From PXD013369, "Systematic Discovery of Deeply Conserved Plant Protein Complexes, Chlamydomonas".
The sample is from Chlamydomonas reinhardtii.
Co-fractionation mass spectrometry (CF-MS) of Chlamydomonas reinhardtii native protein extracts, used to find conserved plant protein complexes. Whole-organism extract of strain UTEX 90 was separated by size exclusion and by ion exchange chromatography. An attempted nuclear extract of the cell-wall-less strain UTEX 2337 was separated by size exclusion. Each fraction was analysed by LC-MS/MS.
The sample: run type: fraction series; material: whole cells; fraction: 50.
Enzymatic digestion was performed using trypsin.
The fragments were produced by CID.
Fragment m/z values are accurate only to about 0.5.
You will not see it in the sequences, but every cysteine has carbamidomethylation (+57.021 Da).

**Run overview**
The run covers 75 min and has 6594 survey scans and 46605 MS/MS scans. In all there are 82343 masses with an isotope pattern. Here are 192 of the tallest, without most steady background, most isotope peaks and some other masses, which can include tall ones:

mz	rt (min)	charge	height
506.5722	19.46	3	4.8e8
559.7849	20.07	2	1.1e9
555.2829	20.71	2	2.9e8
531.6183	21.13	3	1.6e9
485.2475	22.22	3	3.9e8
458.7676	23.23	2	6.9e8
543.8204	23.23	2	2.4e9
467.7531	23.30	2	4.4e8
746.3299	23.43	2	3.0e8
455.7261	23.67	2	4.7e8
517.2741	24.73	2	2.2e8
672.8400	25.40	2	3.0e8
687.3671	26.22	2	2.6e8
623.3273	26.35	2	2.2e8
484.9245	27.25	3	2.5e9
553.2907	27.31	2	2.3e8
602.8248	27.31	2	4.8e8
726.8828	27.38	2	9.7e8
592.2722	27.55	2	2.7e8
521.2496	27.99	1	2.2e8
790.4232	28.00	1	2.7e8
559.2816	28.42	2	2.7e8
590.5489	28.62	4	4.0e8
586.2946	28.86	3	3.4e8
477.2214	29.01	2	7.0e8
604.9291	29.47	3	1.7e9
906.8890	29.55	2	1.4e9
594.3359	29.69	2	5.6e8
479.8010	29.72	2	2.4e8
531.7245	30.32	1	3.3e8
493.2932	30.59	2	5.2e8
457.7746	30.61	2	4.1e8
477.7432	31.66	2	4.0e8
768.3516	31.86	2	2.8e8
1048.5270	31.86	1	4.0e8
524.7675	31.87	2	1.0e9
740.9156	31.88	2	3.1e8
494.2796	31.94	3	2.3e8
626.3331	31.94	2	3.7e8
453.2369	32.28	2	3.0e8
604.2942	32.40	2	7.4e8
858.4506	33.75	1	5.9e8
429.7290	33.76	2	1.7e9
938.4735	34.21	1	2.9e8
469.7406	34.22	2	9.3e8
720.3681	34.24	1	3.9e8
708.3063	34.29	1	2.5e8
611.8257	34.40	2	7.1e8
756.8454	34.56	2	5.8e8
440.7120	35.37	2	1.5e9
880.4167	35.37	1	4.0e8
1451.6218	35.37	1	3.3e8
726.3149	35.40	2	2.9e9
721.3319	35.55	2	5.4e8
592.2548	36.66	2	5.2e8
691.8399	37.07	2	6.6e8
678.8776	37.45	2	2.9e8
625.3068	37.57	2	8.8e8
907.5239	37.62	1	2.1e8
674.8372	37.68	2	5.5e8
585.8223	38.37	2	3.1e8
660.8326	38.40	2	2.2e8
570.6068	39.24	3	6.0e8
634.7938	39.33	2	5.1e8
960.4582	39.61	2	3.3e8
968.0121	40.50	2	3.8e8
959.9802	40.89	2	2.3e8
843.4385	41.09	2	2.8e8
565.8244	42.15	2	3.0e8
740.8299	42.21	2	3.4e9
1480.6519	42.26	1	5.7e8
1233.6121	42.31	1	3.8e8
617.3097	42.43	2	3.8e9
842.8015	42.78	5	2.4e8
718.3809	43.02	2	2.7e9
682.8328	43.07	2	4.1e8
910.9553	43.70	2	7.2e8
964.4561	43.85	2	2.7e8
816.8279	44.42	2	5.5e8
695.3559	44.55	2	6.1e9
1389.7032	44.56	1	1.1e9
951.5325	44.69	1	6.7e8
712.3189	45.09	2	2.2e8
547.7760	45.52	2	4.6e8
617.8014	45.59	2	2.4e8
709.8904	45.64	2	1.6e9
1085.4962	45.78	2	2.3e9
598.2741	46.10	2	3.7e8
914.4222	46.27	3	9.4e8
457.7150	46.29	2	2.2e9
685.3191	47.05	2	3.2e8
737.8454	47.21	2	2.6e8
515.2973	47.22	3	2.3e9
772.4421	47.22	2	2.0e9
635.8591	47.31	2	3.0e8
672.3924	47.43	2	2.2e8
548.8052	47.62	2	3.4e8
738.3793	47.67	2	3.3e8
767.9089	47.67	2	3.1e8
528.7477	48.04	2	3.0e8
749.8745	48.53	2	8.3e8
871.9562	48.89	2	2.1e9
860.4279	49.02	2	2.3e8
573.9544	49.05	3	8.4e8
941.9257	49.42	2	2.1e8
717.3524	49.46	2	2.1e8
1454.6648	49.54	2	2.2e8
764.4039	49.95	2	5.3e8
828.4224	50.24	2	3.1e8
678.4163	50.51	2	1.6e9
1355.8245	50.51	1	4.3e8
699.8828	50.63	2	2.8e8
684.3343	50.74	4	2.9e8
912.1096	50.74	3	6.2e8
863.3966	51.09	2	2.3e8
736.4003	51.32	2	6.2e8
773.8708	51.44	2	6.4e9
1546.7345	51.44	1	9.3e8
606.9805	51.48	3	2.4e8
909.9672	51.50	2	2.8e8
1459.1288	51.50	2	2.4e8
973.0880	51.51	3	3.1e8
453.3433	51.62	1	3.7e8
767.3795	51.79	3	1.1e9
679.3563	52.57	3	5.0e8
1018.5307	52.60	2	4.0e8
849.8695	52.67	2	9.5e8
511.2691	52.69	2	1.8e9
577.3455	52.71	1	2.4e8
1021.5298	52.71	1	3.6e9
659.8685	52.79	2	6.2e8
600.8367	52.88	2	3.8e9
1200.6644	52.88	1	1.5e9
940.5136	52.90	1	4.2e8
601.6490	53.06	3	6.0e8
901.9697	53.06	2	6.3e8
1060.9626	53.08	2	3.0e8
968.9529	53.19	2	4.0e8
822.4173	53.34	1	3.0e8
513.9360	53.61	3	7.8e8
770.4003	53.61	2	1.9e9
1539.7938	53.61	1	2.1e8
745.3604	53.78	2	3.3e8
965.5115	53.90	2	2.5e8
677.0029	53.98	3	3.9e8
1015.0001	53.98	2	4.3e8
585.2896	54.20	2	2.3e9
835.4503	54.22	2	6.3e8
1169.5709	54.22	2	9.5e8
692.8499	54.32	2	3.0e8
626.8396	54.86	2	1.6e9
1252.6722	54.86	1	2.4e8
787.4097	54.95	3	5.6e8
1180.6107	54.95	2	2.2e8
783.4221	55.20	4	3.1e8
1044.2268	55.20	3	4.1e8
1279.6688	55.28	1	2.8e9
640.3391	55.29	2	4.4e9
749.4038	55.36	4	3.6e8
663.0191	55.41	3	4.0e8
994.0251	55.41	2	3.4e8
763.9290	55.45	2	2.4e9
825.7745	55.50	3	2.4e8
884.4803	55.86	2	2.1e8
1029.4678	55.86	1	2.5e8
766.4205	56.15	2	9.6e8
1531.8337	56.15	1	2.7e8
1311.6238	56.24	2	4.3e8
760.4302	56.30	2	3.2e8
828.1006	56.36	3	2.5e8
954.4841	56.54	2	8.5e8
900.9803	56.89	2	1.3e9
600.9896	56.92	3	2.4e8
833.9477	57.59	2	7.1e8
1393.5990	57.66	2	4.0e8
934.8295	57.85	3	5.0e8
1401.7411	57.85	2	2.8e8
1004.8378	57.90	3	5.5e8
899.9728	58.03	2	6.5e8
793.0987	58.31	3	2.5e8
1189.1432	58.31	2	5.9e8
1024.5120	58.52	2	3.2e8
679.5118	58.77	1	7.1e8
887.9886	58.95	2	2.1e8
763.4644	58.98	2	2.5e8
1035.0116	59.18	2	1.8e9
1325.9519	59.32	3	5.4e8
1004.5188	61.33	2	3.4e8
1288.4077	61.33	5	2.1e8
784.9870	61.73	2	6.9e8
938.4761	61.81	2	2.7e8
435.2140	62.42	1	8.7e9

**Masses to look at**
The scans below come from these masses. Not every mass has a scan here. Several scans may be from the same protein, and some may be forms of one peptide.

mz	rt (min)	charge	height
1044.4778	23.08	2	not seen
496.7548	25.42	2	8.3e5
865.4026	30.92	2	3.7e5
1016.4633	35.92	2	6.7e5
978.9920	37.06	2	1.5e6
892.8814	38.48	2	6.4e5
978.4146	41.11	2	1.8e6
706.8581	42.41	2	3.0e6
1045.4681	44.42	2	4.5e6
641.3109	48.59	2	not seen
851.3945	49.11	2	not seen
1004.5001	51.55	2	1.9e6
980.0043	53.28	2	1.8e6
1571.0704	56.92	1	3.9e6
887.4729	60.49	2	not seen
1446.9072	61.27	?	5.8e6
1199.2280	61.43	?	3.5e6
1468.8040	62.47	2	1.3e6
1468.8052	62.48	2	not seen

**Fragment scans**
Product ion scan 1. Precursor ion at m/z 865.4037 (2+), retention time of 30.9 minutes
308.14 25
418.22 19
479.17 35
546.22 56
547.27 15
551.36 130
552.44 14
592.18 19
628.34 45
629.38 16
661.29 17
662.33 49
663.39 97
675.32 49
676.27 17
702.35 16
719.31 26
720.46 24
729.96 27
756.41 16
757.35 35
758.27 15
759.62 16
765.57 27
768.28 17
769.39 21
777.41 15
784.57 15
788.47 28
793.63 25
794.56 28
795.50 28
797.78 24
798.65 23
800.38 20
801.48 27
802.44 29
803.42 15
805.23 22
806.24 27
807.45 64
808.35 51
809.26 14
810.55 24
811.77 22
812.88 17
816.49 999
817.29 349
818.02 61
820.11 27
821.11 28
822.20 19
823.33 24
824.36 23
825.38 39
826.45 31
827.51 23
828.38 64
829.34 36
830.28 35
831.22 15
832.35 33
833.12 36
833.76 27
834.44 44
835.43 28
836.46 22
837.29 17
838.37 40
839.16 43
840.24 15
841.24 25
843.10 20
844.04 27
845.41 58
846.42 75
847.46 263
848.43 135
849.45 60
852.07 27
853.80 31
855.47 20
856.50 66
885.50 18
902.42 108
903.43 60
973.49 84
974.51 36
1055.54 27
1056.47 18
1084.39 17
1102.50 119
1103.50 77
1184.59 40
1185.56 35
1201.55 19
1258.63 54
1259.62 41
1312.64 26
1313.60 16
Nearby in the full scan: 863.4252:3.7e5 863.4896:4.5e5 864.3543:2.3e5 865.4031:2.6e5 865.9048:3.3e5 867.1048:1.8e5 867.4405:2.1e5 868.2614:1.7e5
First choice: AEAAEGVEAGGLEGAGEGR
Confidence in the match: almost certain, 99%
Ions assigned:
* 1102.50 = y12+
* 902.42 = y10+
* 973.49 = y11+
* 1103.50 = y12+ isotope
* 903.43 = y10+ isotope
* 845.41 = y9+
* 546.22 = y6+
* 1258.63 = y14+
* 675.32 = y7+
* 628.34 = b7+
* 1259.62 = y14+ isotope
* 974.51 = y11+ isotope
* 757.35 = b8+
* 788.47 = y8+
* 1055.54 = b12+
* 1312.64 = b15+
* 800.38 = a9+
* 418.22 = y4+
* 1056.47 = b12+ isotope
* 676.27 = y7+ isotope
* 1313.60 = b15+ isotope
* 629.38 = b7+ isotope
* 758.27 = b8+ isotope
* 547.27 = y6+ isotope

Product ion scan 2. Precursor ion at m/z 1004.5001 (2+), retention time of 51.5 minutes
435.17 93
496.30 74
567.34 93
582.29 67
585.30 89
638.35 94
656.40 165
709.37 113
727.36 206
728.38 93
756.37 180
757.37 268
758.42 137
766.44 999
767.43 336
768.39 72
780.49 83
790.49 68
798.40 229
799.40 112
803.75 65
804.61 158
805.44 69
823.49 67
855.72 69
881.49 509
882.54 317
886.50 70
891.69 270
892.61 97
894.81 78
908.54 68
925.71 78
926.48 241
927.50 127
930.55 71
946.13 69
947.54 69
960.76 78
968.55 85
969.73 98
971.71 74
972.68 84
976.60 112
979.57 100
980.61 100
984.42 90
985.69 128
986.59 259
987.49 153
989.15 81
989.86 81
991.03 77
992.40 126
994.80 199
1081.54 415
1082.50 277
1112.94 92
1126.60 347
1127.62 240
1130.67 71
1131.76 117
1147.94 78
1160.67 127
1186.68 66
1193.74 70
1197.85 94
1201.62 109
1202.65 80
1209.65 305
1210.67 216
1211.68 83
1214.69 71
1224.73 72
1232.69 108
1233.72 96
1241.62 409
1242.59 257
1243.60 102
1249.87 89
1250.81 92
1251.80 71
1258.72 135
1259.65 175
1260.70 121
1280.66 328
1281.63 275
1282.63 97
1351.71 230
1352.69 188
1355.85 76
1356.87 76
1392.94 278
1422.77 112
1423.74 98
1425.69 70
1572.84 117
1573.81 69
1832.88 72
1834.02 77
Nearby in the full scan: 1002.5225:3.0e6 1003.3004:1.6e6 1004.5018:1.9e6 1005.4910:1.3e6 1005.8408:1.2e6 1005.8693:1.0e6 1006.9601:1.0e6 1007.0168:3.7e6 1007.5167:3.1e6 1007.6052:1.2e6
First choice: AAAASAAAAAAQAEDPSFFLR isolated at M+1
Confidence in the match: almost certain, 99%
Ions assigned:
* 766.44 = y6+
* 881.49 = y7+
* 1081.54 = y9+
* 1241.62 = b15+
* 1126.60 = b14+
* 767.43 = y6+ isotope
* 1280.66 = y11+
* 882.54 = y7+ isotope
* 1209.65 = y10+
* 1082.50 = y9+ isotope
* 1281.63 = y11+ isotope
* 1242.59 = b15+ isotope
* 926.48 = b12+
* 1127.62 = b14+ isotope
* 1351.71 = y12+
* 798.40 = b11+
* 1210.67 = y10+ isotope
* 727.36 = b10+
* 1352.69 = y12+ isotope
* 656.40 = b9+
* 927.50 = b12+ isotope
* 1572.84 = b18+
* 709.37 = b10-H2O+
* 799.40 = b11+ isotope
* 1422.77 = y13+
* 980.61 = b13-NH3+
* 979.57 = b13-H2O+
* 1423.74 = y13+ isotope
* 638.35 = b9-H2O+
* 567.34 = b8-H2O+
* 435.17 = y3+
* 728.38 = b10+ isotope
* 585.30 = b8+
* 968.55 = y20++
* 780.49 = b11-H2O+
* 1834.02 = b20+ isotope
* 496.30 = b7-H2O+
* 1832.88 = b20+
* 1425.69 = b17+
* 1573.81 = b18+ isotope
* 908.54 = b12-H2O+
* 582.29 = y4+

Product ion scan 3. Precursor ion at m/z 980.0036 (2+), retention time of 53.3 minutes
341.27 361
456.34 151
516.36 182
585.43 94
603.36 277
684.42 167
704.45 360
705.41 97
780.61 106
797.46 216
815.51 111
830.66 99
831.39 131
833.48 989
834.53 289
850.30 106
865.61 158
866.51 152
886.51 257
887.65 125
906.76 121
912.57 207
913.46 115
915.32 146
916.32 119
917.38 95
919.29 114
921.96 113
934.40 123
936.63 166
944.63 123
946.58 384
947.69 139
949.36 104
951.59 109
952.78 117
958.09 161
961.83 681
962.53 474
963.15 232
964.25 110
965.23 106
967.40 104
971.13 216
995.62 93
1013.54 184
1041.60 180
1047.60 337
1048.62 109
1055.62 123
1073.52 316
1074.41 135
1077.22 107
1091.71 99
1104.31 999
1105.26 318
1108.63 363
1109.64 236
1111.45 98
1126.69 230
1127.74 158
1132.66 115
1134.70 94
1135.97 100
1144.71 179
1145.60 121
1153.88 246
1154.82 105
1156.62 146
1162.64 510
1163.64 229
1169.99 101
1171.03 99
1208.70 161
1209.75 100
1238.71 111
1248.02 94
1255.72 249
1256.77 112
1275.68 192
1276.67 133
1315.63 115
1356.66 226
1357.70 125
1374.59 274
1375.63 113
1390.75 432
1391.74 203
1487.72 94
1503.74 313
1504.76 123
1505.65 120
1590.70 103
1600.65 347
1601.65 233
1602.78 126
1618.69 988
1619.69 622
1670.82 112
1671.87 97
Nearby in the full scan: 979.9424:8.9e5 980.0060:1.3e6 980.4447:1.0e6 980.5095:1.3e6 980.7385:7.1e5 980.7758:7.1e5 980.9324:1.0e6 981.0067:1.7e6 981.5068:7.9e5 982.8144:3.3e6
First choice: NIEVIDLDTIETSNLNR
Confidence in the match: almost certain, 99%
Ions assigned:
* 833.48 = y7+
* 1162.64 = y10+
* 1390.75 = y12+
* 946.58 = y8+
* 1108.63 = b10-H2O+
* 704.45 = y6+
* 1047.60 = y9+
* 1503.74 = y13+
* 834.53 = y7+ isotope
* 603.36 = y5+
* 1255.72 = b11+
* 1126.69 = b10+
* 1163.64 = y10+ isotope
* 1356.66 = b12+
* 797.46 = b7+
* 971.13 = precursor-H2O++
* 912.57 = b8+
* 1391.74 = y12+ isotope
* 1275.68 = y11+
* 1013.54 = b9+
* 516.36 = y4+
* 684.42 = b6+
* 1127.74 = b10+ isotope
* 456.34 = b4+
* 947.69 = y8+ isotope
* 1276.67 = y11+ isotope
* 1357.70 = b12+ isotope
* 1504.76 = y13+ isotope
* 913.46 = b8+ isotope
* 1256.77 = b11+ isotope
* 1670.82 = b15+
* 815.51 = y7-H2O+
* 1238.71 = b11-NH3+
* 1048.62 = y9+ isotope
* 705.41 = y6+ isotope
* 1671.87 = b15+ isotope
* 995.62 = b9-H2O+

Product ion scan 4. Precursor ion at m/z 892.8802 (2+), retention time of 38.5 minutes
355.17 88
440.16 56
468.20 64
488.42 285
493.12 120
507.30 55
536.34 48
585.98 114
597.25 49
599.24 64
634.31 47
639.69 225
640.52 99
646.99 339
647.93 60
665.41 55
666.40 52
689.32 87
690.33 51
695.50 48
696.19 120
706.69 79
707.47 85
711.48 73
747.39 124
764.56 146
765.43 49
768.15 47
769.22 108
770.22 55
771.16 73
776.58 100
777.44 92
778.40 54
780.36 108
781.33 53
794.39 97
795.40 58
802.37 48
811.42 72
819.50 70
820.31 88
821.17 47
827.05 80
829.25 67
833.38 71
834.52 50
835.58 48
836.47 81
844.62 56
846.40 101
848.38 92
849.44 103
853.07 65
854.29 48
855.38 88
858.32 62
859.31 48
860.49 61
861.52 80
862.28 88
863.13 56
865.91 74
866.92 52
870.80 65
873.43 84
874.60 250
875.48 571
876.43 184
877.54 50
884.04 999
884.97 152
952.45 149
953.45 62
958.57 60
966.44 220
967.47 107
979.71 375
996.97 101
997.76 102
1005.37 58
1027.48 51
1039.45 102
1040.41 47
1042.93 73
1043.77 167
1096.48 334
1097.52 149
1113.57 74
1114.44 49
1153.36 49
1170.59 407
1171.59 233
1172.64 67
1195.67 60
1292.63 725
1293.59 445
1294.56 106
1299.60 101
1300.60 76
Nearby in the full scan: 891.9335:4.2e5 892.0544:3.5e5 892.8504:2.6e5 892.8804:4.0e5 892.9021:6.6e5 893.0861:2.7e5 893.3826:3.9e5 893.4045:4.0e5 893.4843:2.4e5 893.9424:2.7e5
First choice: MTMEPVGSGDGSEGAGFR
Confidence in the match: almost certain, 99%
Ions assigned:
* 884.04 = precursor-H2O++
* 1292.63 = y14+
* 1293.59 = y14+ isotope
* 646.99 = y14++
* 1096.48 = y12+
* 952.45 = y10+
* 1097.52 = y12+ isotope
* 493.12 = b4+
* 780.36 = y8+
* 1039.45 = y11+
* 689.32 = b6+
* 833.38 = b8+
* 953.45 = y10+ isotope
* 1195.67 = y13+
* 1005.37 = b10+
* 507.30 = y5+
* 781.33 = y8+ isotope
* 690.33 = b6+ isotope
* 1040.41 = y11+ isotope

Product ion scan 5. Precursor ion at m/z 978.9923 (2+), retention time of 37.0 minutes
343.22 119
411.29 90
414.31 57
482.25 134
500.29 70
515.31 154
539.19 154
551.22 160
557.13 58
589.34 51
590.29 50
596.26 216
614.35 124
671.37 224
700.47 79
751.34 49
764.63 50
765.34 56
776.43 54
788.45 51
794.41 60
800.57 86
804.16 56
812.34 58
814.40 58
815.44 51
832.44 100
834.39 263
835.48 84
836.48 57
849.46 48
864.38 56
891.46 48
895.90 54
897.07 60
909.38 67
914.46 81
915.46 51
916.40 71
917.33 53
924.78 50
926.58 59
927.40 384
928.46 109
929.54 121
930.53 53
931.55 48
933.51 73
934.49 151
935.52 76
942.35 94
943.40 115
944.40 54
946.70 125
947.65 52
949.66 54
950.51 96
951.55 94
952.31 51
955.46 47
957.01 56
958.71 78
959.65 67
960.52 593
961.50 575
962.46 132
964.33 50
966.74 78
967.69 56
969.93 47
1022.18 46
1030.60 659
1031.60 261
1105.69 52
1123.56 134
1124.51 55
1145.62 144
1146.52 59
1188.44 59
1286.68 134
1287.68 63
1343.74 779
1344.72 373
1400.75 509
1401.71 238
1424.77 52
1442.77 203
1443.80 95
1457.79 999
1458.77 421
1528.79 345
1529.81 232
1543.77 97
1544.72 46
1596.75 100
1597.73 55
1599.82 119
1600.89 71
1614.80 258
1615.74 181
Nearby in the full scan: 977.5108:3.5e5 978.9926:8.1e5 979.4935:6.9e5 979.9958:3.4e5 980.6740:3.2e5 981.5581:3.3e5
First choice: GGATAAAGGPTDPVYGVTAPAR
Confidence in the match: almost certain, 99%
Ions assigned:
* 1457.79 = y15+
* 1343.74 = y13+
* 1030.60 = y10+
* 1400.75 = y14+
* 1458.77 = y15+ isotope
* 927.40 = b12+
* 1344.72 = y13+ isotope
* 1528.79 = y16+
* 834.39 = y8+
* 1031.60 = y10+ isotope
* 1614.80 = b19+
* 1401.71 = y14+ isotope
* 1529.81 = y16+ isotope
* 671.37 = y7+
* 596.26 = b9-H2O+
* 1442.77 = b17+
* 1615.74 = b19+ isotope
* 515.31 = y5+
* 539.19 = b8-H2O+
* 1145.62 = y11+
* 1123.56 = b14+
* 1286.68 = b15+
* 482.25 = b7-H2O+
* 614.35 = b9+ or y6+
* 1599.82 = y17+
* 343.22 = y3+
* 928.46 = b12+ isotope
* 1596.75 = b19-H2O+
* 1543.77 = b18+
* 950.51 = y21++
* 1443.80 = b17+ isotope
* 411.29 = b6-H2O+
* 800.57 = y17++
* 835.48 = y8+ isotope
* 933.51 = y9+
* 1600.89 = y17+ isotope
* 500.29 = b7+
* 909.38 = b12-H2O+
* 1287.68 = b15+ isotope
* 794.41 = b11-H2O+
* 1146.52 = y11+ isotope
* 812.34 = b11+
* 414.31 = y4+
* 1597.73 = b19-H2O+ isotope
* 1124.51 = b14+ isotope
* 1105.69 = b14-H2O+
* 1424.77 = b17-H2O+
* 1544.72 = b18+ isotope

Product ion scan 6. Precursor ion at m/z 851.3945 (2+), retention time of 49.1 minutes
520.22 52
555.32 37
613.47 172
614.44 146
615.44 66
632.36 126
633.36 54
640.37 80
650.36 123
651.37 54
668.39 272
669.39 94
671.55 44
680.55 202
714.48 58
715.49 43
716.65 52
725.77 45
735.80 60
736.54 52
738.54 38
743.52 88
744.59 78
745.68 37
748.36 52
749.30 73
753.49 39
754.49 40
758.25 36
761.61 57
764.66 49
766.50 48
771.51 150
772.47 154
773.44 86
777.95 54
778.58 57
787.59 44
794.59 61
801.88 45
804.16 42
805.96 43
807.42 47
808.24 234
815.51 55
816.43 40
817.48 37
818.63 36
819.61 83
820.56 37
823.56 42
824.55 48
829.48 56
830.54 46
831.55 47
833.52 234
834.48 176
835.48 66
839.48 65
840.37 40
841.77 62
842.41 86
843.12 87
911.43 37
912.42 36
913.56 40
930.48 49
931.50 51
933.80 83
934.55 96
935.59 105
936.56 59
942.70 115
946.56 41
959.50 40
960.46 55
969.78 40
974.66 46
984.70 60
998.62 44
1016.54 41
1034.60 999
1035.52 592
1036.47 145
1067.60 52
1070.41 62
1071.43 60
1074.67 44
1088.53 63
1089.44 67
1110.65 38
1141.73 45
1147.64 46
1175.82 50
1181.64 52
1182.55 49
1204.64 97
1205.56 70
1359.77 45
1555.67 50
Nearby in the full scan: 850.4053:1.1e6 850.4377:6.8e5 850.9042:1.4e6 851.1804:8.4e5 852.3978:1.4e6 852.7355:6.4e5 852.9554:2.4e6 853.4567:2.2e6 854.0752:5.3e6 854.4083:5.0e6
First choice: SSCYGIPEQSLFDAK
Confidence in the match: almost certain, 99%
Ions assigned:
* 1034.60 = y9+
* 1035.52 = y9+ isotope
* 668.39 = b6+
* 808.24 = y14++ or y7+
* 680.55 = y6+
* 650.36 = b6-H2O+
* 1204.64 = y11+ or b11-H2O+
* 669.39 = b6+ isotope
* 842.41 = precursor-H2O++
* 640.37 = a6+
* 651.37 = b6-H2O+ isotope
* 1555.67 = b14+
* 1147.64 = y10+
* 1016.54 = y9-H2O+
* 555.32 = b5+

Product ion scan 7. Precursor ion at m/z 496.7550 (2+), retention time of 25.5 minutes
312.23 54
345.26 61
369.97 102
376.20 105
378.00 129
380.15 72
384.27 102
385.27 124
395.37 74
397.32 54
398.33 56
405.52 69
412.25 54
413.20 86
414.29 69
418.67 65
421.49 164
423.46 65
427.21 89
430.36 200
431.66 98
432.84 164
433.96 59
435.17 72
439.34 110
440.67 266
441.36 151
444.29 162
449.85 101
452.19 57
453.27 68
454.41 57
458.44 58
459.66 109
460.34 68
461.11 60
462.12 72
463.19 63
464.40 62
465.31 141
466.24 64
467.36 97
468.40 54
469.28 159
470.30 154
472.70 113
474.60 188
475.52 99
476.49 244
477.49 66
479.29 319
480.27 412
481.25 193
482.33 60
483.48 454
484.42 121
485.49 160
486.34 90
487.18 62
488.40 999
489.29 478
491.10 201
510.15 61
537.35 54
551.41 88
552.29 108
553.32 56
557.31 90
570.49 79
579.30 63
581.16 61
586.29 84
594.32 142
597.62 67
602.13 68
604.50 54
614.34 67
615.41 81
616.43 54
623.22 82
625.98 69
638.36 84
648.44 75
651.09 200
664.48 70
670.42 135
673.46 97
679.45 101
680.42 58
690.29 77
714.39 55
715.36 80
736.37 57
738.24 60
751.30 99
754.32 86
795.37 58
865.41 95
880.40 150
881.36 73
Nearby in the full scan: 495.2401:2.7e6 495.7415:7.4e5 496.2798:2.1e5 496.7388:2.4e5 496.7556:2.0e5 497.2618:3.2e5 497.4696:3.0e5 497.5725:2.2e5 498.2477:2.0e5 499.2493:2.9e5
First choice: unidentified

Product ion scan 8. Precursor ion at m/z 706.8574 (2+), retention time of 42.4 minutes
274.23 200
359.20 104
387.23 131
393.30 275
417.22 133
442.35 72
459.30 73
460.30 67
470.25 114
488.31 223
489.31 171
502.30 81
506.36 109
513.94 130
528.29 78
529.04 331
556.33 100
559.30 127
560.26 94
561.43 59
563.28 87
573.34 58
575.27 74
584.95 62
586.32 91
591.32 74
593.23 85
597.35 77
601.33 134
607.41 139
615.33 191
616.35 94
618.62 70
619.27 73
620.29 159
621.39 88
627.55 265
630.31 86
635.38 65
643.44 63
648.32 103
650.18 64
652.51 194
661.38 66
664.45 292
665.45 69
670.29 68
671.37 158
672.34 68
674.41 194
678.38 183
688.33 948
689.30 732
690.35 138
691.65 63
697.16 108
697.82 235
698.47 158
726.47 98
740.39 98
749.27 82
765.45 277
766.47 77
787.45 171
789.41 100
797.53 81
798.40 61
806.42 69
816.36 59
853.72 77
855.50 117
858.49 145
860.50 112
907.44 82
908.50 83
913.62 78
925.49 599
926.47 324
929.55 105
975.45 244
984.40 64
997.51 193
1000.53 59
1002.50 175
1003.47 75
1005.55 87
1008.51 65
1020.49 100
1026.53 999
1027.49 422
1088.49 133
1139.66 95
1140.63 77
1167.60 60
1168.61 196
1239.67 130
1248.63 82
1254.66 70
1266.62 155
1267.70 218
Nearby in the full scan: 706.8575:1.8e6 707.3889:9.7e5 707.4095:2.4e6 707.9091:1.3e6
First choice: SADITCTGTIFVK
Confidence in the match: almost certain, 99%
Ions assigned:
* 1026.53 = y9+
* 925.49 = y8+
* 1027.49 = y9+ isotope
* 926.47 = y8+ isotope
* 664.45 = y6+
* 765.45 = y7+
* 393.30 = y3+
* 697.82 = precursor-H2O++
* 488.31 = b5+
* 274.23 = b3+
* 1002.50 = b10-H2O+
* 1266.62 = b12+
* 607.41 = y5+
* 387.23 = b4+
* 513.94 = y9++
* 470.25 = b5-H2O+
* 506.36 = y4+
* 359.20 = a4+
* 648.32 = b6+
* 1020.49 = b10+
* 1139.66 = y10+
* 630.31 = b6-H2O+
* 908.50 = y8-NH3+
* 1248.63 = b12-H2O+
* 907.44 = b9+
* 749.27 = b7+
* 1140.63 = y10+ isotope
* 766.47 = y7+ isotope
* 1003.47 = b10-H2O+ isotope
* 1254.66 = y11+
* 665.45 = y6+ isotope
* 806.42 = b8+
* 1008.51 = y9-H2O+
* 1167.60 = b11+

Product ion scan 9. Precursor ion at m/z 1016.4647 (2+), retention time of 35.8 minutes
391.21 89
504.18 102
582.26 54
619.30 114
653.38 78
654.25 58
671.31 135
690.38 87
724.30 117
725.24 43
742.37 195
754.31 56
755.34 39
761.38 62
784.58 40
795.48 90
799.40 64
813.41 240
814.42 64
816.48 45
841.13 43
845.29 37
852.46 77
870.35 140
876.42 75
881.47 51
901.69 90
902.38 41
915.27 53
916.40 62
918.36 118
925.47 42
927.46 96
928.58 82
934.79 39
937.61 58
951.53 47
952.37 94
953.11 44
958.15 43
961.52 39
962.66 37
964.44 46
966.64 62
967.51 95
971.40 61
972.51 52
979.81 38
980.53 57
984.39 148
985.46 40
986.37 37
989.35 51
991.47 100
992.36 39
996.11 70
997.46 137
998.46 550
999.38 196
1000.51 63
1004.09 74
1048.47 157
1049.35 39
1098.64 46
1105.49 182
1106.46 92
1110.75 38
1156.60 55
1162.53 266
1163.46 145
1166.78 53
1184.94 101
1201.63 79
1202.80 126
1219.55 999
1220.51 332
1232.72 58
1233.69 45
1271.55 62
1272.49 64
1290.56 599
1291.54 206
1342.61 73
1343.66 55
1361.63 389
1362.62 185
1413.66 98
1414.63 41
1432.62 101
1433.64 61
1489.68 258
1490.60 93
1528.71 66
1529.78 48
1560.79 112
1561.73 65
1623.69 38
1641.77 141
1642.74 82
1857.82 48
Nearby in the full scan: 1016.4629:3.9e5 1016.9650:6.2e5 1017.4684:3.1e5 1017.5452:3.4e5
First choice: ASALEAGAAAGGGGDDAADLSER
Confidence in the match: almost certain, 99%
Ions assigned:
* 1219.55 = y13+
* 1290.56 = y14+
* 1361.63 = y15+
* 1220.51 = y13+ isotope
* 1162.53 = y12+
* 1489.68 = y17+
* 813.41 = b10+
* 1291.54 = y14+ isotope
* 742.37 = b9+
* 1362.62 = y15+ isotope
* 1105.49 = y11+
* 1048.47 = y10+
* 984.39 = b13+
* 1163.46 = y12+ isotope
* 1641.77 = b20+
* 870.35 = b11+
* 671.31 = b8+
* 724.30 = b9-H2O+
* 619.30 = y5+
* 1560.79 = y18+
* 504.18 = y4+
* 1432.62 = y16+
* 991.47 = y9+
* 1413.66 = b18+
* 927.46 = b12+
* 1490.60 = y17+ isotope
* 1106.46 = y11+ isotope
* 795.48 = b10-H2O+
* 391.21 = y3+
* 690.38 = y6+
* 1642.74 = b20+ isotope
* 653.38 = b8-H2O+
* 852.46 = b11-H2O+
* 876.42 = y8+
* 1342.61 = b17+
* 1528.71 = b19+
* 1561.73 = y18+ isotope
* 814.42 = b10+ isotope
* 1272.49 = y14-H2O+
* 1271.55 = b16+
* 761.38 = y7+
* 1433.64 = y16+ isotope
* 937.61 = y21++
* 1156.60 = b15+
* 582.26 = b7-H2O+
* 1857.82 = b22+
* 1529.78 = b19+ isotope
* 725.24 = b9-H2O+ isotope
* 985.46 = b13+ isotope
* 1049.35 = y10+ isotope
* 992.36 = y9+ isotope
* 1623.69 = b20-H2O+

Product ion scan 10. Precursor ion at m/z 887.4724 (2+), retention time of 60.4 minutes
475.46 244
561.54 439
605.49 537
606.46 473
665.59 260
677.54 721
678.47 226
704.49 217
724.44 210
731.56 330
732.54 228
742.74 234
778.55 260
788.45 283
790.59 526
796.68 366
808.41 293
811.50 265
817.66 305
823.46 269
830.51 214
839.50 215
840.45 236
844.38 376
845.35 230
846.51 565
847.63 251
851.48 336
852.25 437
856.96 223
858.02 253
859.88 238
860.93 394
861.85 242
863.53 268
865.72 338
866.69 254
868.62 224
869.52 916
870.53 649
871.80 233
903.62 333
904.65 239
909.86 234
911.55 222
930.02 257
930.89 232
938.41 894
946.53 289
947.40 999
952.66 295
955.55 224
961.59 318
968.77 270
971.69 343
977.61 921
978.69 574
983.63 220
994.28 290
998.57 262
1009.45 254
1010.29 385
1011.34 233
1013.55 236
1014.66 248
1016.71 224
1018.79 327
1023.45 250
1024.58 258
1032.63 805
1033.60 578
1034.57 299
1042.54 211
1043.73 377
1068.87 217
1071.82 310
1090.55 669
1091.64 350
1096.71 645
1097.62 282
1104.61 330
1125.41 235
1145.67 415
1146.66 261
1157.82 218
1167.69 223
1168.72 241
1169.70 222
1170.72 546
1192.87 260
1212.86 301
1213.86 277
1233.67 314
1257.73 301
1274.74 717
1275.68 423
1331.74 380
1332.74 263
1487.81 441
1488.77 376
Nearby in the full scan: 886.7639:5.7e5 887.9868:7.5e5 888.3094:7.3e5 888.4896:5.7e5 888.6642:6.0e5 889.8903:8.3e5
First choice: WVGGVEIELLAMATGAR isolated at M+1
Confidence in the match: almost certain, 99%
Ions assigned:
* 1032.63 = y10+
* 677.54 = y7+
* 1274.74 = y12+
* 1096.71 = b10+
* 1033.60 = y10+ isotope
* 790.59 = y8+
* 1487.81 = y15+
* 1275.68 = y12+ isotope
* 1145.67 = y11+
* 1488.77 = y15+ isotope
* 903.62 = y9+
* 1097.62 = b10+ isotope
* 1146.66 = y11+ isotope
* 1014.66 = y10-H2O+
* 475.46 = y5+
* 904.65 = y9+ isotope
* 678.47 = y7+ isotope
* 1167.69 = b11+
* 983.63 = b9+

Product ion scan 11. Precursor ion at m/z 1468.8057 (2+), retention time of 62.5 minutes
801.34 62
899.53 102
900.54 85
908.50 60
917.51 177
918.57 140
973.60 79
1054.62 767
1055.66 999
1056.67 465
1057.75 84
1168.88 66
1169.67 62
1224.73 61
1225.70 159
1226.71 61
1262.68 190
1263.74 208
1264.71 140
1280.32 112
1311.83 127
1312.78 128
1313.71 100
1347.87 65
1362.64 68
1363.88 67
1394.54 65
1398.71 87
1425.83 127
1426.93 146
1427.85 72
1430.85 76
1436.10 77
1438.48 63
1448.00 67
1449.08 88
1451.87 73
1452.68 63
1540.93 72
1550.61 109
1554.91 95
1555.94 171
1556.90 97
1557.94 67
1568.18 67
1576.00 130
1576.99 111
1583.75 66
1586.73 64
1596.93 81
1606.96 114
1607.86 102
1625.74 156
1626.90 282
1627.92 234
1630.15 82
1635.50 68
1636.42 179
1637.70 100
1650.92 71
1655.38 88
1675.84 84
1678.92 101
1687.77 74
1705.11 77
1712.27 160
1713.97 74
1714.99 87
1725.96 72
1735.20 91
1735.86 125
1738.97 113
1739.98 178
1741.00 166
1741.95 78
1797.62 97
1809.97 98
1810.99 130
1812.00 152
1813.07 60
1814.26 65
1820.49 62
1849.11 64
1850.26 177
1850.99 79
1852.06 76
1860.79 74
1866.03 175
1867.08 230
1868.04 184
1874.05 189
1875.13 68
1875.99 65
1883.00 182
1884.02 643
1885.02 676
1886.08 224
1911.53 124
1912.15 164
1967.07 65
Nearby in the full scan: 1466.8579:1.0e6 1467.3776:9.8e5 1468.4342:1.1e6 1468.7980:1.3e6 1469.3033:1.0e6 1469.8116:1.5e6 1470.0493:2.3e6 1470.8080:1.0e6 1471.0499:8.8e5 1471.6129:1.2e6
First choice: TFADALQAVPLALAENSGLPPIESLTAVK
Confidence in the match: highly likely, 90%
Ions assigned:
* 1054.62 = y10+
* 1867.08 = b19-NH3+ isotope
* 1883.00 = b19+
* 917.51 = b9+
* 1866.03 = b19-NH3+
* 1625.74 = y16+ or b16+
* 1810.99 = y18+ isotope
* 1311.83 = y13+ or b13+
* 1425.83 = y14+
* 1738.97 = y17+
* 899.53 = b9-H2O+
* 1809.97 = y18+
* 1554.91 = y15+
* 801.34 = b8-NH3+
* 1224.73 = y12+

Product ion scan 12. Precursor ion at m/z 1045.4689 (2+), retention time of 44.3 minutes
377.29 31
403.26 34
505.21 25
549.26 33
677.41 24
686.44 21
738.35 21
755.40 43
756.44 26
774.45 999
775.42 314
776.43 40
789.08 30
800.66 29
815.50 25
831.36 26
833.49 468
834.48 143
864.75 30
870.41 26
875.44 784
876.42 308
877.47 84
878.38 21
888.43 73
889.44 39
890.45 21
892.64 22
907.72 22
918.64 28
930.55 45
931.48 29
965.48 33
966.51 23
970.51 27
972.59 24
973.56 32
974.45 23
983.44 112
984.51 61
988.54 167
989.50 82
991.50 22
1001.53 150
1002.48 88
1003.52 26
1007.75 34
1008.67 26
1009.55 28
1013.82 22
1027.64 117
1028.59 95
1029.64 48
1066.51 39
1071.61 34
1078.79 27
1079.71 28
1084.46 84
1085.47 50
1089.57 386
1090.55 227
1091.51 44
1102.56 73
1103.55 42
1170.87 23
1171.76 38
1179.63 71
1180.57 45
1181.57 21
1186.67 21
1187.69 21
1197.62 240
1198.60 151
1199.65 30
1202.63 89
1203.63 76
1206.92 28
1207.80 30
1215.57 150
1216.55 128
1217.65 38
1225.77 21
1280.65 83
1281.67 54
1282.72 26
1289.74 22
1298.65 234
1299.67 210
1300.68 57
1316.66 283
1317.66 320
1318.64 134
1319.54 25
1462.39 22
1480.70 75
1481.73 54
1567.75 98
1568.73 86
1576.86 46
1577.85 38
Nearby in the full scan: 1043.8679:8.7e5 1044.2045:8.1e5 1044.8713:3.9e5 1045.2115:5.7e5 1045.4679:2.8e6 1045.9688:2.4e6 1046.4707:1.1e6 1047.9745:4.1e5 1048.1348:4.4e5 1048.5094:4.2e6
First choice: SGYSGASYDITLTPQGDSDR
Confidence in the match: almost certain, 99%
Ions assigned:
* 774.45 = y7+
* 875.44 = y8+
* 1089.57 = y10+
* 1317.66 = y12+
* 775.42 = y7+ isotope
* 876.42 = y8+ isotope
* 1316.66 = b13+
* 1197.62 = b12-H2O+
* 1298.65 = b13-H2O+
* 1090.55 = y10+ isotope
* 988.54 = y9+
* 1198.60 = b12-H2O+ isotope
* 1001.53 = b10+
* 1215.57 = b12+
* 1318.64 = y12+ isotope
* 1216.55 = b12+ isotope
* 983.44 = b10-H2O+
* 1567.75 = y14+
* 1202.63 = y11+
* 1002.48 = b10+ isotope
* 1568.73 = y14+ isotope
* 1084.46 = b11-H2O+
* 989.50 = y9+ isotope
* 1203.63 = y11+ isotope
* 1480.70 = y13+
* 888.43 = b9+
* 1102.56 = b11+
* 984.51 = b10-H2O+ isotope
* 1481.73 = y13+ isotope
* 1085.47 = b11-H2O+ isotope
* 755.40 = b8-H2O+
* 1103.55 = b11+ isotope
* 889.44 = b9+ isotope
* 1071.61 = y10-H2O+
* 549.26 = y5+
* 970.51 = y9-H2O+
* 870.41 = b9-H2O+
* 505.21 = b6-H2O+
* 677.41 = y6+

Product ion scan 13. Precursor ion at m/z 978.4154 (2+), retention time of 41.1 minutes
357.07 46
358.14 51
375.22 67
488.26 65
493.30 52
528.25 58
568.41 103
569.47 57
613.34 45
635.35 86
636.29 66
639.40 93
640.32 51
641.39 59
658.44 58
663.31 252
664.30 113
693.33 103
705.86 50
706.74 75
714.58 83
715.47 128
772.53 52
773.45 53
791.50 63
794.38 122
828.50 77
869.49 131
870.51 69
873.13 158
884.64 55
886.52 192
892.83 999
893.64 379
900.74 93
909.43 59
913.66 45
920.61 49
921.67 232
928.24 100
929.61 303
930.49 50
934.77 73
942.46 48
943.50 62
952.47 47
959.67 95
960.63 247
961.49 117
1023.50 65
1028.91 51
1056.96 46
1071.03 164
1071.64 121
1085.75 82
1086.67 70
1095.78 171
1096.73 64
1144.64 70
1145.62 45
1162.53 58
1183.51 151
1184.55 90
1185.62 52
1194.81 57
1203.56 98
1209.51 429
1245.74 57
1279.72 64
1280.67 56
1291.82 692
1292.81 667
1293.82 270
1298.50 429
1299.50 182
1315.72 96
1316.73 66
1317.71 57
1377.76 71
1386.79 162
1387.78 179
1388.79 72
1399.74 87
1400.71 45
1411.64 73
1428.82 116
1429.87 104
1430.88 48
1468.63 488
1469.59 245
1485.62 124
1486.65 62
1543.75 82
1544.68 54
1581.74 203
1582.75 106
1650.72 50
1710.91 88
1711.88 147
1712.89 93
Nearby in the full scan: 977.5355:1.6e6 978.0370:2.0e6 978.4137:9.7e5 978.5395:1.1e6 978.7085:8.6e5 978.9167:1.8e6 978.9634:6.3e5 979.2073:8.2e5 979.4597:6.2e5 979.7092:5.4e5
First choice: NPYLGIDCNDTGTNDMR
Confidence in the match: almost certain, 99%
Ions assigned:
* 1468.63 = y13+
* 1298.50 = y11+
* 1469.59 = y13+ isotope
* 921.67 = y16++
* 1581.74 = y14+
* 1299.50 = y11+ isotope
* 873.13 = y15++
* 1183.51 = y10+
* 794.38 = y7+
* 1582.75 = y14+ isotope
* 693.33 = y6+
* 1184.55 = y10+ isotope
* 1411.64 = y12+
* 1144.64 = b10-H2O+
* 375.22 = b3+
* 1023.50 = y9+
* 488.26 = b4+
* 791.50 = y14++
* 909.43 = y8+
* 641.39 = b6-NH3+
* 658.44 = b6+
* 1162.53 = b10+
* 528.25 = b5-NH3+
* 773.45 = b7+
* 358.14 = b3-NH3+
* 1650.72 = b15+
* 357.07 = b3-H2O+

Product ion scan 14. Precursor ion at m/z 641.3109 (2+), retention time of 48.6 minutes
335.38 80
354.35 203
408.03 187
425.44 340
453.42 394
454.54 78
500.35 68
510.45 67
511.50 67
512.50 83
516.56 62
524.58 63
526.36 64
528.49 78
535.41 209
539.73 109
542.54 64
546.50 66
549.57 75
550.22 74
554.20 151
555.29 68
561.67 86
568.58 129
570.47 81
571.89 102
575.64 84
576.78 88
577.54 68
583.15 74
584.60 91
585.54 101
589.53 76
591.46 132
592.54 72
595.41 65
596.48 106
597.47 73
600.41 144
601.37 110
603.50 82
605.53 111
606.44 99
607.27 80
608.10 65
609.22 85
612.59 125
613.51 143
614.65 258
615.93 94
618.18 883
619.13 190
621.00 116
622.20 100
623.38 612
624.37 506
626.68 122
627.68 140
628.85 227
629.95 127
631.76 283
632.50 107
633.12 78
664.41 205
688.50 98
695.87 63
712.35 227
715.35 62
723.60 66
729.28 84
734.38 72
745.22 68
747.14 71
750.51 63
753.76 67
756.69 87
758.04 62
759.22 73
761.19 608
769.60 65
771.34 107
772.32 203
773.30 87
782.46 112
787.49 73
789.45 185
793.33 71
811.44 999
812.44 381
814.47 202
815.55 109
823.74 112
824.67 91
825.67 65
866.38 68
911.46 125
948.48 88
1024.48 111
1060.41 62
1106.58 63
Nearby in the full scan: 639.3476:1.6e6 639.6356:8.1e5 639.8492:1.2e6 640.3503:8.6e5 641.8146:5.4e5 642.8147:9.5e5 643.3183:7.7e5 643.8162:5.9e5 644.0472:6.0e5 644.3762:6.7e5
First choice: EQNVFETVMGK
Confidence in the match: almost certain, 99%
Ions assigned:
* 811.44 = y7+
* 618.18 = b5+
* 453.42 = b4-H2O+
* 812.44 = y7+ isotope
* 535.41 = y5+
* 664.41 = y6+
* 619.13 = b5+ isotope
* 600.41 = b5-H2O+
* 1024.48 = y9+
* 632.50 = precursor-H2O++
* 729.28 = b6-H2O+
* 335.38 = y3+
* 454.54 = b4-H2O+ isotope
* 1060.41 = b9-H2O+

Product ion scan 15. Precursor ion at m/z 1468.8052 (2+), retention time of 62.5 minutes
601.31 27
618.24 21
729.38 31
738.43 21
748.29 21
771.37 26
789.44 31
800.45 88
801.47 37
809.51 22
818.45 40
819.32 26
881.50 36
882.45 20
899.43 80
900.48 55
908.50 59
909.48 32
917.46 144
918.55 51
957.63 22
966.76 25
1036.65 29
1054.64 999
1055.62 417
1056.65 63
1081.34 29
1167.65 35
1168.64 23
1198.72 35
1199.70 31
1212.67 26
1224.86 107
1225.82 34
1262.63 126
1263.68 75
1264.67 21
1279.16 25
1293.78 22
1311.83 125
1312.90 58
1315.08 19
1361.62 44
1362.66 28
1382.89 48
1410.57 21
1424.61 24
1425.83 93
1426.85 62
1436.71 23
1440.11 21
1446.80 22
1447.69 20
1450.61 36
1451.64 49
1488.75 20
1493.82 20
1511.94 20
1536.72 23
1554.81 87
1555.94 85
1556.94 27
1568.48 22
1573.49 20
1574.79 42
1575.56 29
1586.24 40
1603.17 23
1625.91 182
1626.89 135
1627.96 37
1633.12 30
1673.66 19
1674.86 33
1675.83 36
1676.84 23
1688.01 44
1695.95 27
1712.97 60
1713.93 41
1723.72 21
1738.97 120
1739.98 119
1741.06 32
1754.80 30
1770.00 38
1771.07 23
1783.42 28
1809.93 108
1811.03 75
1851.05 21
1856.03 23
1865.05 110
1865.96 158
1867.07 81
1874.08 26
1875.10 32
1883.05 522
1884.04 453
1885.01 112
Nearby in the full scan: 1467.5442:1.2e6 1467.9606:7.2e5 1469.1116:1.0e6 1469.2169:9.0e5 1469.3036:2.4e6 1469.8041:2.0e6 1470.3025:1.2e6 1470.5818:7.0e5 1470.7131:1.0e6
The same precursor as scan 11 and at about the same time. The peaks in common include that scan's b9+, b19+, y10+, y12+, y14+, y15+, y17+ and y18+.
First choice: TFADALQAVPLALAENSGLPPIESLTAVK
Confidence in the match: highly likely, 90%
Ions assigned:
* 1054.64 = y10+
* 1883.05 = b19+
* 1884.04 = b19+ isotope
* 1055.62 = y10+ isotope
* 1625.91 = y16+ or b16+
* 1865.96 = b19-NH3+
* 917.46 = b9+
* 1311.83 = y13+ or b13+
* 1738.97 = y17+
* 1739.98 = y17+ isotope
* 1865.05 = b19-H2O+
* 1809.93 = y18+
* 1224.86 = y12+
* 1425.83 = y14+
* 800.45 = b8-H2O+
* 1554.81 = y15+
* 1555.94 = y15+ isotope
* 1867.07 = b19-NH3+ isotope
* 899.43 = b9-H2O+
* 1811.03 = y18+ isotope
* 1426.85 = y14+ isotope
* 1712.97 = b17+
* 918.55 = b9+ isotope
* 1382.89 = b14+
* 1713.93 = b17+ isotope
* 818.45 = b8+
* 1770.00 = b18+
* 1198.72 = b12+
* 1167.65 = y11+
* 1225.82 = y12+ isotope
* 1199.70 = b12+ isotope
* 1036.65 = y10-H2O+
* 1695.95 = b17-NH3+
* 819.32 = b8+ isotope
* 1168.64 = y11+ isotope
* 1771.07 = b18+ isotope
* 957.63 = y9+
* 1511.94 = b15+
* 1493.82 = b15-H2O+

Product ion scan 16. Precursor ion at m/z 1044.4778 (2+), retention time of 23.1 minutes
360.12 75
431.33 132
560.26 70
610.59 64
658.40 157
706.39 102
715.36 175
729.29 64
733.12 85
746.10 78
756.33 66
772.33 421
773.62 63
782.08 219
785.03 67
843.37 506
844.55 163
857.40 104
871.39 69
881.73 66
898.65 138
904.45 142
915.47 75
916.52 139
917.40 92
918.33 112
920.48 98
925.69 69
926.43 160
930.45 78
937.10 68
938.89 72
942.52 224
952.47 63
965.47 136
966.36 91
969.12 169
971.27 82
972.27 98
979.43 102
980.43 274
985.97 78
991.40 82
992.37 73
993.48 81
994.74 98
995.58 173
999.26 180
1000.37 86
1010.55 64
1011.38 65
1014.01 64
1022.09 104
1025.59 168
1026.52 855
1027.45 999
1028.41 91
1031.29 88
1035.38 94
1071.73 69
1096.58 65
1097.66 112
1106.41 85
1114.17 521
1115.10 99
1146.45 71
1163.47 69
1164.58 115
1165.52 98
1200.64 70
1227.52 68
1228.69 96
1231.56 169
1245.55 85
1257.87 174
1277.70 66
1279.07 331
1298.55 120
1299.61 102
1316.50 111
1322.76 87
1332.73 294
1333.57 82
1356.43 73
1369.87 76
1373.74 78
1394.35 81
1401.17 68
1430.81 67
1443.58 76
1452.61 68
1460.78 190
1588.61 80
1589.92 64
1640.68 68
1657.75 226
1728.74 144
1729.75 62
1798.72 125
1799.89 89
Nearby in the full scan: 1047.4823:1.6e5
First choice: GAGGEQQQTCEVAGGGAVAAGGR
Confidence in the match: almost certain, 99%
Ions assigned:
* 843.37 = y11+
* 772.33 = y10+
* 1332.73 = y15+
* 980.43 = y21++
* 1657.75 = b18+
* 942.52 = y12+
* 1460.78 = y16+
* 715.36 = y9+
* 1231.56 = y14+
* 844.55 = y11+ isotope
* 658.40 = y8+
* 1728.74 = b19+
* 431.33 = y5+
* 1298.55 = b13-H2O+
* 1316.50 = b13+
* 857.40 = b9+
* 1299.61 = b13-H2O+ isotope
* 1035.38 = precursor-H2O++
* 1245.55 = b12+
* 1333.57 = y15+ isotope
* 1588.61 = y17+
* 1443.58 = y16-NH3+
* 360.12 = y4+
* 1146.45 = b11+
* 1640.68 = b18-NH3+
* 1227.52 = b12-H2O+
* 756.33 = b8+
* 1729.75 = b19+ isotope

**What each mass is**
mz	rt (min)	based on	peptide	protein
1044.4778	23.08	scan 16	GAGGEQQQTCEVAGGGAVAAGGR	Dynein axonemal assembly factor 4 (A0A2K3D798)
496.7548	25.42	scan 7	unknown	-
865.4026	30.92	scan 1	AEAAEGVEAGGLEGAGEGR	Dynein axonemal assembly factor 4 (A0A2K3D798)
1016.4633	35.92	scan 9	ASALEAGAAAGGGGDDAADLSER	Dynein axonemal assembly factor 4 (A0A2K3D798)
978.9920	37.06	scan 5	GGATAAAGGPTDPVYGVTAPAR	Radial spoke protein 10 (A0A2K3CU78)
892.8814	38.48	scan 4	MTMEPVGSGDGSEGAGFR	Radial spoke protein 10 (A0A2K3CU78)
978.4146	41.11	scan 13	NPYLGIDCNDTGTNDMR	T-complex protein 1 subunit epsilon (A8J7J2)
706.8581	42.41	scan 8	SADITCTGTIFVK	Hydroxyproline-rich glycoprotein (A0A2K3E152)
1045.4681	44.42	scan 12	SGYSGASYDITLTPQGDSDR	Hydroxyproline-rich glycoprotein (A0A2K3E152)
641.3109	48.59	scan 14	EQNVFETVMGK	T-complex protein 1 subunit epsilon (A8J7J2)
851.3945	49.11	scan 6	SSCYGIPEQSLFDAK	SUMO-activating enzyme subunit (A0A2K3DQP2)
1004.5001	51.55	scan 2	AAAASAAAAAAQAEDPSFFLR isolated at M+1	SUMO-activating enzyme subunit (A0A2K3DQP2)
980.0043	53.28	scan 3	NIEVIDLDTIETSNLNR	SUMO-activating enzyme subunit (A0A2K3DQP2)
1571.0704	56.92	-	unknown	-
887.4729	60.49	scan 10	WVGGVEIELLAMATGAR isolated at M+1	T-complex protein 1 subunit epsilon (A8J7J2)
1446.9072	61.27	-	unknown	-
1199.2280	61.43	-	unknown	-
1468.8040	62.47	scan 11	TFADALQAVPLALAENSGLPPIESLTAVK	T-complex protein 1 subunit epsilon (A8J7J2)
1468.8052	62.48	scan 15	TFADALQAVPLALAENSGLPPIESLTAVK	T-complex protein 1 subunit epsilon (A8J7J2)

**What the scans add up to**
- Scans 1, 9 and 16: 3 peptides of Dynein axonemal assembly factor 4 (CHLRE_11g467560v5, A0A2K3D798). These scans cover residues 352-374 and 915-956 of its 969 residues.
- Scans 2, 3 and 6: 3 peptides of SUMO-activating enzyme subunit (CHLRE_06g296983v5, A0A2K3DQP2). These scans cover residues 53-69, 257-277 and 411-425 of its 750 residues.
- Scans 4 and 5: 2 peptides of Radial spoke protein 10 (CHLRE_16g690450v5, A0A2K3CU78). These scans cover residues 530-551 and 596-613 of its 761 residues.
- Scans 8 and 12: 2 peptides of Hydroxyproline-rich glycoprotein (CHLRE_02g089450v5, A0A2K3E152). These scans cover residues 21-53 of its 380 residues.
- Scans 10, 11, 13, 14 and 15: 4 peptides of T-complex protein 1 subunit epsilon (CHLRE_03g156750v5, A8J7J2). These scans cover residues 320-336, 446-474 and 482-509 of its 536 residues.